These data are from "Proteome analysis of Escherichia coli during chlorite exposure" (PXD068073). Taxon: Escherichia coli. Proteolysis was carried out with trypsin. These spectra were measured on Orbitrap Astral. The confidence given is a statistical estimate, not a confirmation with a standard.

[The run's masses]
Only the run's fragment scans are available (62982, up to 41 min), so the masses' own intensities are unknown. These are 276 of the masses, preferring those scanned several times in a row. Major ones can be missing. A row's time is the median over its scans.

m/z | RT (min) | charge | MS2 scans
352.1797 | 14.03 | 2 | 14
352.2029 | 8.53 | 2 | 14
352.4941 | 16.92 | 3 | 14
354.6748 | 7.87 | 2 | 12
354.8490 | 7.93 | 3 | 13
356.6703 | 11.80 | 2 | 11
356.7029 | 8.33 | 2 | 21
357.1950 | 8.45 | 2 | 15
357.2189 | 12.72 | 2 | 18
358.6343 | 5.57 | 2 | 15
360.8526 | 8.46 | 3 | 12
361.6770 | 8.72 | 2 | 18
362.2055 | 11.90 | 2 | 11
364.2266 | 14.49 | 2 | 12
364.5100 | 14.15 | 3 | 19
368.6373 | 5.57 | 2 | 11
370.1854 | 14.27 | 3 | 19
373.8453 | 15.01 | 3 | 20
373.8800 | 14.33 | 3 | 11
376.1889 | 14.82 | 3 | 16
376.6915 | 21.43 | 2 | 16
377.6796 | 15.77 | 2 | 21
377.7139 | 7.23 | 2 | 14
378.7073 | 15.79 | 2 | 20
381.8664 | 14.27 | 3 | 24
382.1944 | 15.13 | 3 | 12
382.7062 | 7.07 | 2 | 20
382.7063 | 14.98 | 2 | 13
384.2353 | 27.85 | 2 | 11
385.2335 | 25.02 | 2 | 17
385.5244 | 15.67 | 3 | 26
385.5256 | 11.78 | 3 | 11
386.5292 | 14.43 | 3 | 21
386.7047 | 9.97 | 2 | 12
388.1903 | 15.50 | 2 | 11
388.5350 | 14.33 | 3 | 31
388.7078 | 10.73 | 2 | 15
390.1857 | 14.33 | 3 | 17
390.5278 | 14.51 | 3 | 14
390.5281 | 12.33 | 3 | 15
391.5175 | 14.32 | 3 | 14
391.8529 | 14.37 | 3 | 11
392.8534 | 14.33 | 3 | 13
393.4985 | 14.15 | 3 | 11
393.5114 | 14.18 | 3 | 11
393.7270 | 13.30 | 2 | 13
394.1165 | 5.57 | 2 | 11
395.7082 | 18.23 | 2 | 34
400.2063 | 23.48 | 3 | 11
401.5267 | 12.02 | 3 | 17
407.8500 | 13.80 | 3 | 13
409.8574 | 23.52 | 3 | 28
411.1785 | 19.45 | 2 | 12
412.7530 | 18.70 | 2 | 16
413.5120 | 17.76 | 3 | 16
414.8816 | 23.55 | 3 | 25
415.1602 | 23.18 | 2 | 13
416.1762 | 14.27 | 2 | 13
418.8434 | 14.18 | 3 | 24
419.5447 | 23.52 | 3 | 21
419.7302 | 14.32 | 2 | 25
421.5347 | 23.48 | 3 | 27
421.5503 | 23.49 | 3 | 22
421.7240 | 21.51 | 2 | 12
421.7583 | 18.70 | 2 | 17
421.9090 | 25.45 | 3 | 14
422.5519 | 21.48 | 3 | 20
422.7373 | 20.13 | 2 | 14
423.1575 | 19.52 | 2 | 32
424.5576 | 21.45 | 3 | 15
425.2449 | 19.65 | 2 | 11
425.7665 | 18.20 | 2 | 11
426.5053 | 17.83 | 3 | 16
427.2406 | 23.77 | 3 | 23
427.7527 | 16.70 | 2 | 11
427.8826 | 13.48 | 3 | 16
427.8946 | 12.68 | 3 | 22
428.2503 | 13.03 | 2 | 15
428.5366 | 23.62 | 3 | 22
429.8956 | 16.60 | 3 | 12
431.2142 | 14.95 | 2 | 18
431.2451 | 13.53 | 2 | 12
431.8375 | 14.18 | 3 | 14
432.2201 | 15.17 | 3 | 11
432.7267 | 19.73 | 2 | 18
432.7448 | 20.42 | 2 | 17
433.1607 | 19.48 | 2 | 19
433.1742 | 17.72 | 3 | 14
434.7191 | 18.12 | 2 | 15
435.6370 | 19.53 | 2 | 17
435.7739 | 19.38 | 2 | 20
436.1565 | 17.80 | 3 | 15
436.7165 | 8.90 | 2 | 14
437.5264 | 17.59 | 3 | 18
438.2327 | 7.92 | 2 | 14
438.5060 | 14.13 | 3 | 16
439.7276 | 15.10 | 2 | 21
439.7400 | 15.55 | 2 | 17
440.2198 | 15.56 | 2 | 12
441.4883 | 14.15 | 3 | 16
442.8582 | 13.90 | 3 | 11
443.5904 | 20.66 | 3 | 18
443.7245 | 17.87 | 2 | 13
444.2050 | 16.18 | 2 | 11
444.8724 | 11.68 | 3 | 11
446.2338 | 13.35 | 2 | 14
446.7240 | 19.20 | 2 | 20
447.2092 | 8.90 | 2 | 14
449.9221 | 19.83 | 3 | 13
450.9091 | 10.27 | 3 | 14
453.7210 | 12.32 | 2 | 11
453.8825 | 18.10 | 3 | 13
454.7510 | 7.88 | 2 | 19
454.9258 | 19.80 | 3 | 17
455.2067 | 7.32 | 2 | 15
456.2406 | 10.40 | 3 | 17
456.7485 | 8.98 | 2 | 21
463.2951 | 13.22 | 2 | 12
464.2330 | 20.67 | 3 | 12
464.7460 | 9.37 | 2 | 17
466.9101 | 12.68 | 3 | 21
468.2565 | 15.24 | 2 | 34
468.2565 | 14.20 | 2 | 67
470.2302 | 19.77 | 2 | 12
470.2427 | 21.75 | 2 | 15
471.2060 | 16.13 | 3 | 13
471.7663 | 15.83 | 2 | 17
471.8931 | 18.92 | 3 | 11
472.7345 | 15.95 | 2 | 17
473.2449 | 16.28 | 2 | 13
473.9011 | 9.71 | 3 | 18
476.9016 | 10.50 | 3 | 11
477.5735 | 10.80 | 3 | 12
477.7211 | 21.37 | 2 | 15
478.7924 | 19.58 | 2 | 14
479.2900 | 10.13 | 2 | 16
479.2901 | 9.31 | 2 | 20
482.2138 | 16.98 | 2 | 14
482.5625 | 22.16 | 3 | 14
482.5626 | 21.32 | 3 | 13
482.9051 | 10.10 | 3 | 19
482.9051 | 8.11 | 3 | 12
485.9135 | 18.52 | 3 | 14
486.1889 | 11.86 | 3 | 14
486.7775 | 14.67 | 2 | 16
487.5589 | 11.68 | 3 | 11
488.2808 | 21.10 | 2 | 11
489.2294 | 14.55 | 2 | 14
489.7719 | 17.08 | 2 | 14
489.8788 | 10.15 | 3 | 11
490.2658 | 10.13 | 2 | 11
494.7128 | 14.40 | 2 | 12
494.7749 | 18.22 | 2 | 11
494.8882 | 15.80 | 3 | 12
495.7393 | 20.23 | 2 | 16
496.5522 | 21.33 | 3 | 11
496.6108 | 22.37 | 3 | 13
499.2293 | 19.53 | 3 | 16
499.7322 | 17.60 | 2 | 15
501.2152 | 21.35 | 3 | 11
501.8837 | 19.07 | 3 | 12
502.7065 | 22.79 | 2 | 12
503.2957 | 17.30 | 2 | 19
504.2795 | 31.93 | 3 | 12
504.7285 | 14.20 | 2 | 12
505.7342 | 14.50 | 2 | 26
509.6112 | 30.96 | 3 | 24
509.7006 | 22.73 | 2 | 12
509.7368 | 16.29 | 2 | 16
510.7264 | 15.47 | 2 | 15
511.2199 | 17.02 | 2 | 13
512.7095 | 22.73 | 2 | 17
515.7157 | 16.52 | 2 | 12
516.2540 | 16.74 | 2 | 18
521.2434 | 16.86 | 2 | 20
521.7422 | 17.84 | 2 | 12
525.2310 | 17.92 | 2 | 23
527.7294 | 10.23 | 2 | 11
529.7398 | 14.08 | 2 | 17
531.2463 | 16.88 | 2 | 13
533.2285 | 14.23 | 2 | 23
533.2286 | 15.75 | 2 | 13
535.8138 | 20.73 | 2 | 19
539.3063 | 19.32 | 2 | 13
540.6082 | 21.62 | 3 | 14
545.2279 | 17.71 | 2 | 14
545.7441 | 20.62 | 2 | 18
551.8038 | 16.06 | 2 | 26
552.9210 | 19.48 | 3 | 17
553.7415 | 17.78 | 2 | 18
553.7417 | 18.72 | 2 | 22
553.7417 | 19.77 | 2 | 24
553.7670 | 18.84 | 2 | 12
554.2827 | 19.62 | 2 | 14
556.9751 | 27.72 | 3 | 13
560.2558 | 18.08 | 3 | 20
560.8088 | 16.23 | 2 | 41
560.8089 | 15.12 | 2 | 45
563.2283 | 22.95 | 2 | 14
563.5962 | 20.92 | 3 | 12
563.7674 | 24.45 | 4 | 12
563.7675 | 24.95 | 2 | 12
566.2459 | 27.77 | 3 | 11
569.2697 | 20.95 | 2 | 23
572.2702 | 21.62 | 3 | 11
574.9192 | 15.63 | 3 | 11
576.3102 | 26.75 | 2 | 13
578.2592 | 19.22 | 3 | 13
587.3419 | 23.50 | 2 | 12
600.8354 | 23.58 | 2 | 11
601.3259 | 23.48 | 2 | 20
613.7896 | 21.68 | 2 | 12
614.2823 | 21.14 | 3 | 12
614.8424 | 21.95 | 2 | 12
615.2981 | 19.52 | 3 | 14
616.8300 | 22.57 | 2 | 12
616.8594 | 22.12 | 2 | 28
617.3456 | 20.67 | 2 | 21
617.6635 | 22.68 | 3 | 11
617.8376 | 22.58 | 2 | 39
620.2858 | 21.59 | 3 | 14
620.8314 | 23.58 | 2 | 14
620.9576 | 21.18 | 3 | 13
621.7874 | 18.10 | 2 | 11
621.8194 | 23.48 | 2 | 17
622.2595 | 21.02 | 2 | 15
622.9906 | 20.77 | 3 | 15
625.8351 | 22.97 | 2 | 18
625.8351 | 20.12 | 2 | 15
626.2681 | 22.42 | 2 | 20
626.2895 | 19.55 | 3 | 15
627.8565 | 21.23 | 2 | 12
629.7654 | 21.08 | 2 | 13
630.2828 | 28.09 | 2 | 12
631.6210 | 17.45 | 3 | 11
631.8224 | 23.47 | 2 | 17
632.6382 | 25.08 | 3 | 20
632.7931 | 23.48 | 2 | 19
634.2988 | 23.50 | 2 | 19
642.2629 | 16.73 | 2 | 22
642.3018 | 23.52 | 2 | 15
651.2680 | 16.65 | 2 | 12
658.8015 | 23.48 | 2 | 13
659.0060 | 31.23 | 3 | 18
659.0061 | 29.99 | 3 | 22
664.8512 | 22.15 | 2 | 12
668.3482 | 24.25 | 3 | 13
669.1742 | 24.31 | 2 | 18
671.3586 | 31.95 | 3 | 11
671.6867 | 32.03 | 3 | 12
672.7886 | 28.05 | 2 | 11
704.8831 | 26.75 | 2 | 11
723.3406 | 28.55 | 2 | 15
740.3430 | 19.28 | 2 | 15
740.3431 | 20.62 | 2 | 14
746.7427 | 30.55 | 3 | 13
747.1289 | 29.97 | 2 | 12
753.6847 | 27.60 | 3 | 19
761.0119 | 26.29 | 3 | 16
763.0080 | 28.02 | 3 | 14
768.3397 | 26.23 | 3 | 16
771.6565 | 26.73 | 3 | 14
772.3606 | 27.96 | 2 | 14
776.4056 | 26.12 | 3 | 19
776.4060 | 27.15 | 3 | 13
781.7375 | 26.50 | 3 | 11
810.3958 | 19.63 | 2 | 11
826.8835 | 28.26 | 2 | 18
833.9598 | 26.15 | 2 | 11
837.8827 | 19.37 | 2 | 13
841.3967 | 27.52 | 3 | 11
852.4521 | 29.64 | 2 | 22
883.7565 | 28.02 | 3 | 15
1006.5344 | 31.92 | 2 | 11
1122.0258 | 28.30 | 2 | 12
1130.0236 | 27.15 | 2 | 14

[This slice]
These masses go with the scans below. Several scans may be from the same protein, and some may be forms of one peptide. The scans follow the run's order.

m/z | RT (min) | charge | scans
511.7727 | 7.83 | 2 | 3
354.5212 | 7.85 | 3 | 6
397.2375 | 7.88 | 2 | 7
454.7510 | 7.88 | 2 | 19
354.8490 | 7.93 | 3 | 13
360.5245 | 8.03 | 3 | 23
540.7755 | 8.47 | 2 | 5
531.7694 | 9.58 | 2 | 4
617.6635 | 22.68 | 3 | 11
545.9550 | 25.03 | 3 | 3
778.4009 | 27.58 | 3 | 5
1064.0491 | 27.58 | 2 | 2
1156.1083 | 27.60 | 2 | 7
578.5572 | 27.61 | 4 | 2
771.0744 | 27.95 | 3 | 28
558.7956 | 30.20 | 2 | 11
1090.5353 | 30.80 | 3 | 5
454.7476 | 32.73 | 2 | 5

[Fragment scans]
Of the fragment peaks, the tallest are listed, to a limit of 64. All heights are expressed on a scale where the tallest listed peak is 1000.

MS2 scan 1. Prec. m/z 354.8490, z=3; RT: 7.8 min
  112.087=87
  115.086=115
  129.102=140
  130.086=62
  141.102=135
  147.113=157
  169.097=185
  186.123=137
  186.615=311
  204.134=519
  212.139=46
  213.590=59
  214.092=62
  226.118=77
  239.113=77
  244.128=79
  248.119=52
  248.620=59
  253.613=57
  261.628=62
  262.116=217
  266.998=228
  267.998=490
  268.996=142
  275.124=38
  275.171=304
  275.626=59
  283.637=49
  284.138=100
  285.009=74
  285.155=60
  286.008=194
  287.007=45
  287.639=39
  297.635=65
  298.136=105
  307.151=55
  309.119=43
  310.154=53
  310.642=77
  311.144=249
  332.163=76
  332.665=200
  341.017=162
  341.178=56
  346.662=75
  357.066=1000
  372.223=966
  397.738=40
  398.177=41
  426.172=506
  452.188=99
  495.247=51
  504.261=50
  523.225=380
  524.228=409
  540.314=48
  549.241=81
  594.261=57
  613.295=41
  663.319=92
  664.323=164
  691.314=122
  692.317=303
Peptide: GN[-17.0265]DRPPAPAGK
Posterior probability: 0.65
Fragment ions: 112.087 Imm-R-NH3, 129.102 y1-H2O, 130.086 y1-NH3, 147.113 y1, 186.123 y2-H2O, 186.615 y4²⁺, 204.134 y2, 213.590 b4²⁺, 226.118 int(PAG), 262.116 b5²⁺, 275.171 y3, 310.642 b6²⁺, 372.223 y4, 398.177 a4, 426.172 b4, 523.225 b5, 540.314 y6, 663.319 a7, 691.314 b7

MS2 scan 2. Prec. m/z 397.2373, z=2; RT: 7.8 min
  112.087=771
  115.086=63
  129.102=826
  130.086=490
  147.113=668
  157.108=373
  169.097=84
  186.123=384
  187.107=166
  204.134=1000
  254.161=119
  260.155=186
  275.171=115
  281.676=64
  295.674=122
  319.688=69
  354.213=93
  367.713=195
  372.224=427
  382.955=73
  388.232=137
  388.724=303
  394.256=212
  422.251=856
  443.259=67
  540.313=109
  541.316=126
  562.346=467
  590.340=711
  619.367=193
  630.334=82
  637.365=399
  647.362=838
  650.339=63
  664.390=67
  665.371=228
Peptide: RPPAPAGK
Posterior probability: 0.99
Fragment ions: 112.087 Imm-R-NH3, 129.102 y1-H2O, 130.086 y1-NH3, 147.113 y1, 169.097 int(PA), 186.123 y2-H2O, 187.107 y2-NH3, 204.134 y2, 254.161 b2, 260.155 b5²⁺, 275.171 y3, 295.674 b6²⁺, 354.213 y4-H2O, 372.224 y4, 388.232 p-H2O²⁺, 388.724 p-NH3²⁺, 394.256 a4, 422.251 b4, 443.259 y5, 540.313 y6, 562.346 a6, 590.340 b6, 619.367 a7, 630.334 b7-NH3, 637.365 y7, 647.362 b7

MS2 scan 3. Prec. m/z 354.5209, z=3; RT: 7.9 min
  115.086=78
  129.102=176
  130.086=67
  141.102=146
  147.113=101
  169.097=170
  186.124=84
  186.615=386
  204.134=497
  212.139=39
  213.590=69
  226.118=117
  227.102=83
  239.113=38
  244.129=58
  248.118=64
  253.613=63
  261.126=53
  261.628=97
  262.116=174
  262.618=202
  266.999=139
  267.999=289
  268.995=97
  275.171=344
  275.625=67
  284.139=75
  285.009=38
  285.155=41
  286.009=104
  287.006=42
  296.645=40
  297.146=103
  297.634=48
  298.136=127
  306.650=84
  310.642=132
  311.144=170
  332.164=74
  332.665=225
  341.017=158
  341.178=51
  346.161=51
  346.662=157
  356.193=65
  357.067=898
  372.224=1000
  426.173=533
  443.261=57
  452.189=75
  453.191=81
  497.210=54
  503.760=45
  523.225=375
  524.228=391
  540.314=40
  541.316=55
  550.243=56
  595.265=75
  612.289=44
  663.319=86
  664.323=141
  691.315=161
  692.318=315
Against scan 2, this peptide measures about 268.08 Da heavier. The peaks in common include that scan's y1, y2, y3, y4, y5 and y6.
Peptide: GND[-18.0106]RPPAPAGK
Posterior probability: 0.80
Fragment ions: 129.102 y1-H2O, 130.086 y1-NH3, 147.113 y1, 186.124 y2-H2O, 186.615 y4²⁺, 204.134 y2, 226.118 int(PAG), 261.628 b5²⁺, 275.171 y3, 372.224 y4, 443.261 y5, 540.314 y6

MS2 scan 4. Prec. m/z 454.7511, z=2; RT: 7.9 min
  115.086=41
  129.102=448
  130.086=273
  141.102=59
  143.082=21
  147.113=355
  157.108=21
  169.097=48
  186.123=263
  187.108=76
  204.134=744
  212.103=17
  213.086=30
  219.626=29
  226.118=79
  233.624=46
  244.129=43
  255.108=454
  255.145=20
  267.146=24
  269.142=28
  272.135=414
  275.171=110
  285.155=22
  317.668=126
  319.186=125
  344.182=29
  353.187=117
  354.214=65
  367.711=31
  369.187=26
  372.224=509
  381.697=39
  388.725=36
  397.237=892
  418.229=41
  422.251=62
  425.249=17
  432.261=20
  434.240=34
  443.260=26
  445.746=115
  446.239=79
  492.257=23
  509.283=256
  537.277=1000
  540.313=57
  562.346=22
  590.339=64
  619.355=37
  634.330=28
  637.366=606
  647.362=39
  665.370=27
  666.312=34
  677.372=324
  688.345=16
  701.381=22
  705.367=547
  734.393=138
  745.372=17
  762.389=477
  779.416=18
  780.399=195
Against scan 2, this peptide measures about 115.03 Da heavier. The peaks in common include scan 2's y1, y2, y3, y4, y5, y6 and y7. Moved by the same mass, divided by the ion's charge: scan 2's b2 to 369.187 (b3 here), b4 to 537.277 (b5 here), b5²⁺ to 317.668 (b6²⁺ here), b6 to 705.367 (b7 here), b6²⁺ to 353.187 (b7²⁺ here).
Peptide: DRPPAPAGK
Posterior probability: 0.99
Fragment ions: 129.102 y1-H2O, 130.086 y1-NH3, 141.102 int(PA-CO), 147.113 y1, 169.097 int(PA), 186.123 y2-H2O, 187.108 y2-NH3, 204.134 y2, 226.118 int(PAG), 233.624 b4²⁺, 255.108 b2-NH3, 269.142 b5²⁺, 272.135 b2, 275.171 y3, 317.668 b6²⁺, 319.186 y7²⁺, 344.182 b7-H2O²⁺, 353.187 b7²⁺, 354.214 y4-H2O, 369.187 b3, 372.224 y4, 381.697 b8²⁺, 388.725 y8-NH3²⁺, 397.237 y8²⁺, 422.251 int(RPPA), 434.240 int(PPAPA), 443.260 y5, 445.746 p-H2O²⁺, 446.239 p-NH3²⁺, 509.283 a5, 537.277 b5, 540.313 y6, 634.330 b6, 637.366 y7, 677.372 a7, 688.345 b7-NH3, 705.367 b7, 734.393 a8, 762.389 b8

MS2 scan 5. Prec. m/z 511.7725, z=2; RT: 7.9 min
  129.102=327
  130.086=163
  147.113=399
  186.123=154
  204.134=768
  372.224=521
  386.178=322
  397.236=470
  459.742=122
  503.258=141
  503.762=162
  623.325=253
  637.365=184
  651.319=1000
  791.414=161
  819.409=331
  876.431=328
Against scan 4, the neutral mass is about 114.04 Da heavier. The peaks in common include that scan's y1, y2, y4, y7 and y8²⁺. Shifted by that mass: scan 4's b2 to 386.178 (b3 here), b5 to 651.319 (b6 here), b7 to 819.409 (b8 here), b8 to 876.431 (b9 here).
Peptide: NDRPPAPAGK
Posterior probability: 0.99
Fragment ions: 129.102 y1-H2O, 130.086 y1-NH3, 147.113 y1, 186.123 y2-H2O, 204.134 y2, 372.224 y4, 386.178 b3, 397.236 y8²⁺, 503.258 p-NH3²⁺, 503.762 p-NH3²⁺ isotope, 623.325 a6, 637.365 y7, 651.319 b6, 791.414 a8, 819.409 b8, 876.431 b9

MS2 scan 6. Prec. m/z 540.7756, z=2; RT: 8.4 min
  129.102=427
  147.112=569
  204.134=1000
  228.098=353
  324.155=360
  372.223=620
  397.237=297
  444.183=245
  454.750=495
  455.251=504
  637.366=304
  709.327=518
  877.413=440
Against scan 5, this peptide measures about 58.01 Da heavier. The peaks in common include that scan's y1, y2, y4, y7 and y8²⁺. Shifted by that mass: scan 5's b3 to 444.183 (b4 here), b6 to 709.327 (b7 here), b8 to 877.413 (b9 here).
Peptide: GN[+0.9840]DRPPAPAGK
Posterior probability: 0.98
Fragment ions: 129.102 y1-H2O, 147.112 y1, 204.134 y2, 372.223 y4, 397.237 y8²⁺, 444.183 b4, 454.750 y9²⁺, 455.251 y9²⁺ isotope, 637.366 y7, 709.327 b7, 877.413 b9

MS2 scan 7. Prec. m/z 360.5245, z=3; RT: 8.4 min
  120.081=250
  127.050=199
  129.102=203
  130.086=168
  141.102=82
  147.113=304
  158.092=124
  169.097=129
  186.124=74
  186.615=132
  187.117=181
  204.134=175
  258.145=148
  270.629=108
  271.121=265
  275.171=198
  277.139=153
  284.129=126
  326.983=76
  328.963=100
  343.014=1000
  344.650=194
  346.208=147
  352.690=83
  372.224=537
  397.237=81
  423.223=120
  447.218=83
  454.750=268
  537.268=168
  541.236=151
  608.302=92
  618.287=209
Against scan 6, this peptide measures about 0.98 Da lighter. The peaks in common include scan 6's y1, y2, y4, y8²⁺ and y9²⁺.
Peptide: GNDRPPAPAGK
Posterior probability: 0.99
Fragment ions: 129.102 y1-H2O, 130.086 y1-NH3, 147.113 y1, 186.124 y2-H2O, 186.615 y4²⁺, 204.134 y2, 258.145 y3-NH3, 270.629 b5²⁺, 275.171 y3, 372.224 y4, 397.237 y8²⁺, 454.750 y9²⁺

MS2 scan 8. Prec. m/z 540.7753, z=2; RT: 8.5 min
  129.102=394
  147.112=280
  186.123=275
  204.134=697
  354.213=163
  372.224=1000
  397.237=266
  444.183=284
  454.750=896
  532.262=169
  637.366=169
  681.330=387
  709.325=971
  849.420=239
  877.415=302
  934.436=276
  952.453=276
The same precursor as scan 6 and at about the same time. Recurring here: that scan's b7, b9, y1, y2, y4, y7, y8²⁺ and y9²⁺.
Peptide: GN[+0.9840]DRPPAPAGK
Posterior probability: 0.98
Fragment ions: 129.102 y1-H2O, 147.112 y1, 186.123 y2-H2O, 204.134 y2, 354.213 y4-H2O, 372.224 y4, 397.237 y8²⁺, 444.183 b4, 454.750 y9²⁺, 532.262 p-NH3²⁺, 637.366 y7, 681.330 a7, 709.325 b7, 849.420 a9, 877.415 b9, 934.436 b10

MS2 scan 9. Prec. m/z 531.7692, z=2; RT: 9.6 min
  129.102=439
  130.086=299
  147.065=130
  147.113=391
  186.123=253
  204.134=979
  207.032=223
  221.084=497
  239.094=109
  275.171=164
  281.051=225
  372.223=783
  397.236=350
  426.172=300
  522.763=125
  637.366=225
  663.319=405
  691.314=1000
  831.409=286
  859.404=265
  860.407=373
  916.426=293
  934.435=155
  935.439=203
Compared with scan 7, the neutral mass is about 17.03 Da lighter. The peaks in common include scan 7's y1, y2, y3, y4 and y8²⁺.
Peptide: GN[-17.0265]DRPPAPAGK
Posterior probability: 0.70
Fragment ions: 129.102 y1-H2O, 130.086 y1-NH3, 147.113 y1, 186.123 y2-H2O, 204.134 y2, 275.171 y3, 372.223 y4, 397.236 y8²⁺, 426.172 b4, 522.763 p-H2O²⁺, 637.366 y7, 663.319 a7, 691.314 b7, 831.409 a9, 859.404 b9, 916.426 b10

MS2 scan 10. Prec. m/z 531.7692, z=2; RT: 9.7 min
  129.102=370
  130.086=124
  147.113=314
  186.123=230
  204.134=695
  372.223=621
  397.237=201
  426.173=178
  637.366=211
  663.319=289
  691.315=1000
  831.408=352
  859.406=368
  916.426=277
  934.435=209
Relative to scan 7, the neutral mass is about 17.03 Da lighter. Shared peaks include scan 7's y1, y2, y4 and y8²⁺.
Peptide: GN[-17.0265]DRPPAPAGK
Posterior probability: 0.70
Fragment ions: 129.102 y1-H2O, 130.086 y1-NH3, 147.113 y1, 186.123 y2-H2O, 204.134 y2, 372.223 y4, 397.237 y8²⁺, 426.173 b4, 637.366 y7, 663.319 a7, 691.315 b7, 831.408 a9, 859.406 b9, 916.426 b10

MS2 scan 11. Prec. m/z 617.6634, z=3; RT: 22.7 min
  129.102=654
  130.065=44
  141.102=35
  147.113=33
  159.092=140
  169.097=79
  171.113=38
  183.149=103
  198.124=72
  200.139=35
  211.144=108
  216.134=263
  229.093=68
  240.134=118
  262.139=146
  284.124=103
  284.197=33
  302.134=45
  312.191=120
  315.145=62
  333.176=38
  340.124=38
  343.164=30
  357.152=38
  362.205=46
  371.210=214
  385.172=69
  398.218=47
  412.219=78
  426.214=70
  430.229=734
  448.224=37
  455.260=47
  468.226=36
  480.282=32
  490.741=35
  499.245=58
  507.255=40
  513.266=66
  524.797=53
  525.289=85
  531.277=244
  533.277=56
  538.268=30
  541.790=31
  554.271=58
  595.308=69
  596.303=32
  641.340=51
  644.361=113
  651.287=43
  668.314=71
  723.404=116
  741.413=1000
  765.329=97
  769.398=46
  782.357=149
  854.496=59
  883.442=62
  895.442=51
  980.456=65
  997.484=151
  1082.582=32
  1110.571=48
Peptide: SKPAAWQNNLPLTPADK
Posterior probability: 0.99
Fragment ions: 129.102 y1-H2O, 141.102 int(PA-CO), 147.113 y1, 159.092 Imm-W, 169.097 int(PA), 183.149 int(LP-CO), 198.124 b2-H2O, 211.144 int(LP), 216.134 b2, 229.093 int(NN), 240.134 int(PAA), 262.139 y2, 284.124 int(PAD), 312.191 int(PLT), 315.145 int(WQ), 333.176 y3, 357.152 int(QNN), 362.205 y7-H2O²⁺, 371.210 y7²⁺, 385.172 int(TPAD), 412.219 y4-H2O, 426.214 int(PAAW), 430.229 y4, 455.260 b5, 480.282 int(PLTPA), 499.245 b9²⁺, 513.266 y5-H2O, 531.277 y5, 533.277 y10-NH3²⁺, 541.790 y10²⁺, 554.271 int(PAAWQ), 595.308 b11-H2O²⁺, 641.340 b6, 644.361 y6, 668.314 int(PAAWQN), 723.404 y7-H2O, 741.413 y7, 769.398 b7, 854.496 y8, 883.442 b8, 980.456 b9-NH3, 997.484 b9, 1082.582 y10, 1110.571 b10

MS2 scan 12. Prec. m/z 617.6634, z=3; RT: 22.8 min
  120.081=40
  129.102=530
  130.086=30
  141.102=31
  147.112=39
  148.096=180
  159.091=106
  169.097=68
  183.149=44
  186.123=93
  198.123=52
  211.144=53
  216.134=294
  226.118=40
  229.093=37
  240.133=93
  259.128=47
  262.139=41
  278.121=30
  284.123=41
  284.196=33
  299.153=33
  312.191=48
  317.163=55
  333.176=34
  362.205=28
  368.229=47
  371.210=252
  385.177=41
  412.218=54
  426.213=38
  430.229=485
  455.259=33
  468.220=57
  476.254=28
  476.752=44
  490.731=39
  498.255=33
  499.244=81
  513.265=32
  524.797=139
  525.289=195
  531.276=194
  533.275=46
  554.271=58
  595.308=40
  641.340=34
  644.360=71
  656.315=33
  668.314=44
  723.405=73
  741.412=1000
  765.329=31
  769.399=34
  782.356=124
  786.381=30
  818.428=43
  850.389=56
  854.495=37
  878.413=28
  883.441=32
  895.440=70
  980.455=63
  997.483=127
Same precursor as scan 11 and at about the same time. The peaks in common include scan 11's y2, y3, y4, y5, y6, y7, y7²⁺ and y8.
Peptide: SKPAAWQNNLPLTPADK
Posterior probability: 0.99
Fragment ions: 129.102 y1-H2O, 130.086 y1-NH3, 141.102 int(PA-CO), 147.112 y1, 159.091 Imm-W, 169.097 int(PA), 183.149 int(LP-CO), 198.123 b2-H2O, 211.144 int(LP), 216.134 b2, 229.093 int(NN), 240.133 int(PAA), 262.139 y2, 284.123 int(PAD), 312.191 int(PLT), 333.176 y3, 362.205 y7-H2O²⁺, 368.229 int(KPAA), 371.210 y7²⁺, 412.218 y4-H2O, 426.213 int(PAAW), 430.229 y4, 455.259 b5, 490.731 b9-NH3²⁺, 499.244 b9²⁺, 513.265 y5-H2O, 531.276 y5, 533.275 y10-NH3²⁺, 554.271 int(PAAWQ), 595.308 b11-H2O²⁺, 641.340 b6, 644.360 y6, 668.314 int(PAAWQN), 723.405 y7-H2O, 741.412 y7, 769.399 b7, 818.428 y15²⁺, 854.495 y8, 883.441 b8, 980.455 b9-NH3, 997.483 b9

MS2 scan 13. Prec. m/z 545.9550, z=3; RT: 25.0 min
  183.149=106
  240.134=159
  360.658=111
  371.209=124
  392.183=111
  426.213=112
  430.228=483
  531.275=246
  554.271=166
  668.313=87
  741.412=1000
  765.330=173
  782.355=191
Compared with scan 11, the neutral mass is about 215.13 Da lighter. The peaks in common include scan 11's y4, y5, y7 and y7²⁺. Moved by the same mass: scan 11's b5 to 240.134 (b3 here), b6 to 426.213 (b4 here), b7 to 554.271 (b5 here), b8 to 668.313 (b6 here), b9 to 782.355 (b7 here).
Peptide: PAAWQNNLPLTPADK
Posterior probability: 0.99
Fragment ions: 240.134 b3, 371.209 y7²⁺, 426.213 b4, 430.228 y4, 531.275 y5, 554.271 b5, 668.313 b6, 741.412 y7, 765.330 b7-NH3, 782.355 b7

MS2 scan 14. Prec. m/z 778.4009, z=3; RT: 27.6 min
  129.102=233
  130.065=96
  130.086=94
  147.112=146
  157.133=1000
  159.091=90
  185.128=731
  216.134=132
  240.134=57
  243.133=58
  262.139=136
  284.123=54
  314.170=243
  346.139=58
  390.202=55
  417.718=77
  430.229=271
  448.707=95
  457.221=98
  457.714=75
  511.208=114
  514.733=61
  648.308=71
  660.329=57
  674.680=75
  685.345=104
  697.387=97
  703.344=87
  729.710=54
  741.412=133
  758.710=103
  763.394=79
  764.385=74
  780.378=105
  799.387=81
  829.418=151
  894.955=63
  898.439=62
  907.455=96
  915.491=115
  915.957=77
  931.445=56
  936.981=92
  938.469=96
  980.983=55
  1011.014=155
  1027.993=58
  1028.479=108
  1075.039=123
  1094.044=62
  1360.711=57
Peptide: ALEFSKPAAWQNNLPLTPADK + a sodium ion in place of a proton (+21.982 Da) (site open)
Posterior probability: 0.40
Fragment ions: 129.102 y1-H2O, 130.086 y1-NH3, 147.112 y1, 157.133 a2, 159.091 Imm-W, 185.128 b2, 216.134 int(SK), 240.134 int(PAA), 243.133 int(LE), 284.123 y2, 314.170 b3, 390.202 int(LEF), 430.229 y8-NH3²⁺, 457.221 int(AAWQ), 763.394 y7, 829.418 y15²⁺, 915.491 b9, 936.981 y17²⁺, 1075.039 y19²⁺, 1094.044 b20²⁺

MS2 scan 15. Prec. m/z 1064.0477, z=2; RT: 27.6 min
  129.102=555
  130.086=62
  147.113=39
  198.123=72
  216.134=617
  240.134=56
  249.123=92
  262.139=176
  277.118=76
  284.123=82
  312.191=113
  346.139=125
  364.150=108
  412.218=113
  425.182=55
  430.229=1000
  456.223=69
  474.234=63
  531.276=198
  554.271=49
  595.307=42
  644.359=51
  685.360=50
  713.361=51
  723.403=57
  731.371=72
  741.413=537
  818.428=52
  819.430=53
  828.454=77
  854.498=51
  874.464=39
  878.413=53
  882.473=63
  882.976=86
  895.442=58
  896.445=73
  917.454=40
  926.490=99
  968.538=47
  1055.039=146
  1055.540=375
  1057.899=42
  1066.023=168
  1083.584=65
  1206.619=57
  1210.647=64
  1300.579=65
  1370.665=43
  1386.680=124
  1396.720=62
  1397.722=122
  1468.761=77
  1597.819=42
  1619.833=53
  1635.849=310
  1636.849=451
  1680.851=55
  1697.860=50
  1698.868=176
Against scan 11, this peptide measures about 276.11 Da heavier. The peaks in common include scan 11's y1, y2, y4, y5, y6, y7 and y8. Shifted by that mass: that scan's b5 to 731.371 (b7 here), b6 to 917.454 (b8 here), b10 to 1386.680 (b12 here).
Peptide: EFSKPAAWQNNLPLTPADK
Posterior probability: 0.99
Fragment ions: 129.102 y1-H2O, 130.086 y1-NH3, 147.113 y1, 198.123 int(SK-H2O), 216.134 int(SK), 240.134 int(PAA), 249.123 a2, 262.139 y2, 277.118 b2, 284.123 int(PAD), 312.191 int(PLT), 346.139 b3-H2O, 364.150 b3, 412.218 y4-H2O, 430.229 y4, 474.234 b4-H2O, 531.276 y5, 554.271 int(PAAWQ), 595.307 int(PLTPAD), 644.359 y6, 713.361 b7-H2O, 723.403 y7-H2O, 731.371 b7, 741.413 y7, 818.428 y15²⁺, 854.498 y8, 882.473 y16²⁺, 882.976 y16²⁺ isotope, 917.454 b8, 968.538 y9, 1055.039 p-H2O²⁺, 1055.540 p-NH3²⁺, 1210.647 y11, 1386.680 b12, 1396.720 y12, 1635.849 y15, 1636.849 y15 isotope, 1697.860 b15

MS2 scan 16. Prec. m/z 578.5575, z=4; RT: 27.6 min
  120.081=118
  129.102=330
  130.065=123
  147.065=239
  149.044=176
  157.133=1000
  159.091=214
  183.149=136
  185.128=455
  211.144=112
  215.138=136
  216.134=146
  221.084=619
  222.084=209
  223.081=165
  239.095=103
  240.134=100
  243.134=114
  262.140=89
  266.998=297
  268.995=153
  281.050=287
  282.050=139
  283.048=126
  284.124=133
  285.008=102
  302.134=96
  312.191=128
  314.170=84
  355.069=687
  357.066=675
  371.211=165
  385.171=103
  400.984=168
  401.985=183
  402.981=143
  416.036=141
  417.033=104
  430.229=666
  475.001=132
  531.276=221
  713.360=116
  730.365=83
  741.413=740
Compared with scan 15, this peptide measures about 184.12 Da heavier. The peaks in common include that scan's y2, y4, y5 and y7.
Peptide: ALEFSKPAAWQNNLPLTPADK
Posterior probability: 0.90
Fragment ions: 120.081 Imm-F, 129.102 y1-H2O, 157.133 a2, 159.091 Imm-W, 185.128 b2, 240.134 int(PAA), 262.140 y2, 284.124 int(PAD), 312.191 int(PLT), 314.170 b3, 371.211 y7²⁺, 385.171 int(TPAD), 430.229 y4, 531.276 y5, 741.413 y7

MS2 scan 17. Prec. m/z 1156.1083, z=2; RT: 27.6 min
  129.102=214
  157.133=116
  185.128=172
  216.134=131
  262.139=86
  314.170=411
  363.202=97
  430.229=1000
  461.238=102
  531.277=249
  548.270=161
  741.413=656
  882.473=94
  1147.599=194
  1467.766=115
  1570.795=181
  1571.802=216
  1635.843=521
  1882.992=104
Same neutral mass as scan 16, in a different charge state and at about the same time. Recurring here: scan 16's b2, b3, y2, y4, y5 and y7.
Peptide: ALEFSKPAAWQNNLPLTPADK
Posterior probability: 0.99
Fragment ions: 129.102 y1-H2O, 157.133 a2, 185.128 b2, 216.134 int(SK), 262.139 y2, 314.170 b3, 363.202 int(FSK), 430.229 y4, 461.238 b4, 531.277 y5, 548.270 b5, 741.413 y7, 882.473 y16²⁺, 1147.599 p-NH3²⁺, 1467.766 y13, 1570.795 b14, 1571.802 b14 isotope, 1635.843 y15

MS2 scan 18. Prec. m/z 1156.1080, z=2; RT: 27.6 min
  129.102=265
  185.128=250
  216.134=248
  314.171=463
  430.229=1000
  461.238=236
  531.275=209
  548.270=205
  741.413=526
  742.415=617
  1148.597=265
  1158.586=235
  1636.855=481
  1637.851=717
The same neutral mass as scan 16, at another charge and at about the same time. Recurring here: that scan's b2, b3, y4, y5 and y7.
Peptide: ALEFSKPAAWQNNLPLTPADK
Posterior probability: 0.90
Fragment ions: 129.102 y1-H2O, 185.128 b2, 216.134 int(SK), 314.171 b3, 430.229 y4, 461.238 b4, 531.275 y5, 548.270 b5, 741.413 y7

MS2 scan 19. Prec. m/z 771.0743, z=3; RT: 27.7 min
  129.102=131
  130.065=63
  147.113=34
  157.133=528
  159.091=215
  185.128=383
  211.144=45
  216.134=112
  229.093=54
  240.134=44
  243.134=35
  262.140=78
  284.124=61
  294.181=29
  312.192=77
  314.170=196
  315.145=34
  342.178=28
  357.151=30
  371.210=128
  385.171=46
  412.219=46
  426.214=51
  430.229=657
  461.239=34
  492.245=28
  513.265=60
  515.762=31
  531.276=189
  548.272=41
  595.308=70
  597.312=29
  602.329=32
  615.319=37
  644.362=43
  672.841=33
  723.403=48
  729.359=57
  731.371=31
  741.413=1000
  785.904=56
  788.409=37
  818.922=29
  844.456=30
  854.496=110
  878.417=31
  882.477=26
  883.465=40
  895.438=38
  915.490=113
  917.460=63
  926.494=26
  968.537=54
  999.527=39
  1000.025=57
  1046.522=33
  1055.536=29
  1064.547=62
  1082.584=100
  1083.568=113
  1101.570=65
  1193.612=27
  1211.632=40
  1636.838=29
Same neutral mass as scan 16, in a different charge state and at about the same time. The peaks in common include scan 16's b2, b3, y2, y4, y5, y7 and y7²⁺.
Peptide: ALEFSKPAAWQNNLPLTPADK
Posterior probability: 0.99
Fragment ions: 129.102 y1-H2O, 147.113 y1, 157.133 a2, 159.091 Imm-W, 185.128 b2, 211.144 int(LP), 216.134 int(SK), 229.093 int(NN), 240.134 int(PAA), 243.134 int(LE), 262.140 y2, 284.124 int(PAD), 294.181 int(PLT-H2O), 312.192 int(PLT), 314.170 b3, 315.145 int(WQ), 342.178 int(NNL), 357.151 int(QNN), 371.210 y7²⁺, 385.171 int(TPAD), 412.219 y4-H2O, 426.214 int(PAAW), 430.229 y4, 461.239 b4, 492.245 int(EFSK), 513.265 y5-H2O, 531.276 y5, 548.272 b5, 595.308 int(PLTPAD), 597.312 y11-NH3²⁺, 615.319 b11²⁺, 644.362 y6, 723.403 y7-H2O, 729.359 b13²⁺, 741.413 y7, 785.904 b14²⁺, 844.456 b8, 854.496 y8, 882.477 y16²⁺, 915.490 b9, 968.537 y9, 999.527 y18²⁺, 1000.025 y18²⁺ isotope, 1055.536 y19-NH3²⁺, 1082.584 y10, 1083.568 b10-H2O, 1101.570 b10, 1193.612 y11-NH3

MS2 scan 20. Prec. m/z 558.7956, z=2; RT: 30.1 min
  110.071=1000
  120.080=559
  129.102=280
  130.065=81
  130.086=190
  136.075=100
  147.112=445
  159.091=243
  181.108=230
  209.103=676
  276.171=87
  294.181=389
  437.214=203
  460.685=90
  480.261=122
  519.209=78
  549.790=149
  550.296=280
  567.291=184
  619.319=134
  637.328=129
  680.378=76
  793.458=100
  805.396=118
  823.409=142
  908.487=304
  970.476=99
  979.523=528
Peptide: HADLLSWFK
Posterior probability: 0.99
Fragment ions: 110.071 Imm-H, 120.080 Imm-F, 129.102 y1-H2O, 130.086 y1-NH3, 147.112 y1, 159.091 Imm-W, 181.108 a2, 209.103 b2, 276.171 y2-H2O, 294.181 y2, 437.214 b4, 480.261 y3, 549.790 p-H2O²⁺, 550.296 b5, 567.291 y4, 619.319 b6-H2O, 637.328 b6, 680.378 y5, 793.458 y6, 805.396 b7-H2O, 823.409 b7, 908.487 y7, 970.476 b8, 979.523 y8

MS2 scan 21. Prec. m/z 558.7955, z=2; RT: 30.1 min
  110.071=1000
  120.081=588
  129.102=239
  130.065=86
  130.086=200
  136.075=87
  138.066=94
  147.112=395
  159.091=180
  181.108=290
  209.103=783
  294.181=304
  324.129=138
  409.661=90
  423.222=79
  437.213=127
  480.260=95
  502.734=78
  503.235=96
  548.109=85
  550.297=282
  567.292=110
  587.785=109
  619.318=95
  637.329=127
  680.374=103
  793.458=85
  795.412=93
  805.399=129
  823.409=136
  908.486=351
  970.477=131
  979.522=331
Same precursor as scan 20 and at about the same time. Shared peaks include scan 20's y1, y2, y3, y4, y5, y6, y7 and y8.
Peptide: HADLLSWFK
Posterior probability: 0.99
Fragment ions: 110.071 Imm-H, 120.081 Imm-F, 129.102 y1-H2O, 130.086 y1-NH3, 147.112 y1, 159.091 Imm-W, 181.108 a2, 209.103 b2, 294.181 y2, 324.129 b3, 437.213 b4, 480.260 y3, 550.297 b5, 567.292 y4, 619.318 b6-H2O, 637.329 b6, 680.374 y5, 793.458 y6, 795.412 a7, 805.399 b7-H2O, 823.409 b7, 908.486 y7, 970.477 b8, 979.522 y8

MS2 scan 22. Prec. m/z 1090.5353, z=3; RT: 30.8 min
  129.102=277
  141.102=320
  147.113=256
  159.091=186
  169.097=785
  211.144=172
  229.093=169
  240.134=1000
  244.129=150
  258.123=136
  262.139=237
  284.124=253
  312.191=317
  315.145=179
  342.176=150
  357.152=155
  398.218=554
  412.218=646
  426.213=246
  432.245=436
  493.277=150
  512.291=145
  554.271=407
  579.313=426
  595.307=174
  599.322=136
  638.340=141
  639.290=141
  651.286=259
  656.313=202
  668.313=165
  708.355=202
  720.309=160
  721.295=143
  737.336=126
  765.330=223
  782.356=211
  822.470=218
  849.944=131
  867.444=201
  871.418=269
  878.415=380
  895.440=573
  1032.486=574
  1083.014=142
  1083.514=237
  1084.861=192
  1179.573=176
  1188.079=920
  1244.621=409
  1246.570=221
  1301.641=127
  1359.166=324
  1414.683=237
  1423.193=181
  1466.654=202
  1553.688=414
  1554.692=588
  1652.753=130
Compared with scan 13, the neutral mass is about 1633.74 Da heavier. The peaks in common include scan 13's b3, b4, b5, b6 and b7. Moved by the same mass, divided by the ion's charge: that scan's y7²⁺ to 1188.079 (y21²⁺ here).
Peptide: PAAWQNNLPLTPADKVSGYNNFYEFGLDK
Posterior probability: 0.99
Fragment ions: 129.102 y1-H2O, 141.102 a2, 147.113 y1, 159.091 Imm-W, 169.097 b2, 211.144 int(LP), 229.093 int(NN), 240.134 b3, 244.129 y2-H2O, 258.123 int(AW), 262.139 y2, 284.124 int(PAD), 312.191 int(PLT), 315.145 int(WQ), 342.176 int(NNL), 357.152 int(QNN), 398.218 a4, 412.218 int(PADK), 426.213 b4, 432.245 y4, 554.271 b5, 579.313 y5, 595.307 int(PLTPAD), 651.286 b6-NH3, 668.313 b6, 708.355 y6, 765.330 b7-NH3, 782.356 b7, 849.944 b16-H2O²⁺, 867.444 a8, 871.418 y7, 878.415 b8-NH3, 895.440 b8, 1032.486 y18²⁺, 1083.014 y19²⁺, 1083.514 y19²⁺ isotope, 1084.861 p-NH3³⁺, 1179.573 y21-NH3²⁺, 1188.079 y21²⁺, 1244.621 y22²⁺, 1246.570 y10, 1301.641 y23²⁺, 1466.654 y12, 1553.688 y13, 1554.692 y13 isotope, 1652.753 y14

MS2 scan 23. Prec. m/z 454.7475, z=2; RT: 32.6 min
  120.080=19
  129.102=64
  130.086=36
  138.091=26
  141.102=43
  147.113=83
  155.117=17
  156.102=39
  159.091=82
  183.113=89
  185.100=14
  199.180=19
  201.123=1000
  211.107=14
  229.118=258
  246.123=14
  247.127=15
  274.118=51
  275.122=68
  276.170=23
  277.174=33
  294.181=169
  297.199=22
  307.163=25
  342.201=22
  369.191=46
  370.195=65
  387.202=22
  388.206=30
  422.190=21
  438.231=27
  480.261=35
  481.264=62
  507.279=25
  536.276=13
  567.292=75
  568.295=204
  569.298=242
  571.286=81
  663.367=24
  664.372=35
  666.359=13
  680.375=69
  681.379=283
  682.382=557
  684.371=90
Against scan 21, the neutral mass is about 208.10 Da lighter. Recurring here: that scan's y1, y2, y3, y4 and y5. Shifted by that mass: scan 21's b4 to 229.118 (b2 here), b5 to 342.201 (b3 here).
Peptide: DLLSWFK
Posterior probability: 0.99
Fragment ions: 120.080 Imm-F, 129.102 y1-H2O, 130.086 y1-NH3, 147.113 y1, 159.091 Imm-W, 201.123 a2, 211.107 b2-H2O, 229.118 b2, 246.123 int(SW-CO), 274.118 int(SW), 276.170 y2-H2O, 294.181 y2, 342.201 b3, 369.191 int(LSW-H2O), 387.202 int(LSW), 480.261 y3, 567.292 y4, 680.375 y5

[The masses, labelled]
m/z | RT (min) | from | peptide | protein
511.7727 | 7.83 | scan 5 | NDRPPAPAGK | msrP
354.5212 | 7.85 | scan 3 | GND[-18.0106]RPPAPAGK (uncertain) | msrP, if the peptide is right
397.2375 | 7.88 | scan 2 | RPPAPAGK | msrP
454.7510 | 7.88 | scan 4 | DRPPAPAGK | msrP
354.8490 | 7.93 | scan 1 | GN[-17.0265]DRPPAPAGK (uncertain) | msrP, if the peptide is right
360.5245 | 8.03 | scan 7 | GNDRPPAPAGK | msrP
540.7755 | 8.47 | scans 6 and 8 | GN[+0.9840]DRPPAPAGK | msrP
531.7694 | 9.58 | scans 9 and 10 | GN[-17.0265]DRPPAPAGK (uncertain) | msrP, if the peptide is right
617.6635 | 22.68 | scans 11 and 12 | SKPAAWQNNLPLTPADK | msrP
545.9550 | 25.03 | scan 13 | PAAWQNNLPLTPADK | msrP
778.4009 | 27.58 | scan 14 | ALEFSKPAAWQNNLPLTPADK and a sodium ion in place of a proton (+21.982 Da), position not fixed by the fragments (only a guess) | msrP, if the peptide is right
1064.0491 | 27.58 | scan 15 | EFSKPAAWQNNLPLTPADK | msrP
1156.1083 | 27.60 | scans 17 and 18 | ALEFSKPAAWQNNLPLTPADK | msrP
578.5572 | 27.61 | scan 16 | ALEFSKPAAWQNNLPLTPADK | msrP
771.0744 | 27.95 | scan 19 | ALEFSKPAAWQNNLPLTPADK | msrP
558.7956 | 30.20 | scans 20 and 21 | HADLLSWFK | msrP
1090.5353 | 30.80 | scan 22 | PAAWQNNLPLTPADKVSGYNNFYEFGLDK | msrP
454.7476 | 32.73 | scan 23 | DLLSWFK | msrP

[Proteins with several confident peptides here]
- Scans 2, 4, 5, 6, 7, 8, 11, 12, 13, 15, 16, 17, 18, 19, 20, 21, 22 and 23: 11 peptides of Protein-methionine-sulfoxide reductase catalytic subunit MsrP (msrP, P76342). These scans cover residues 43-97 of its 334 residues. Scans 1, 3, 9, 10 and 14 may belong here too.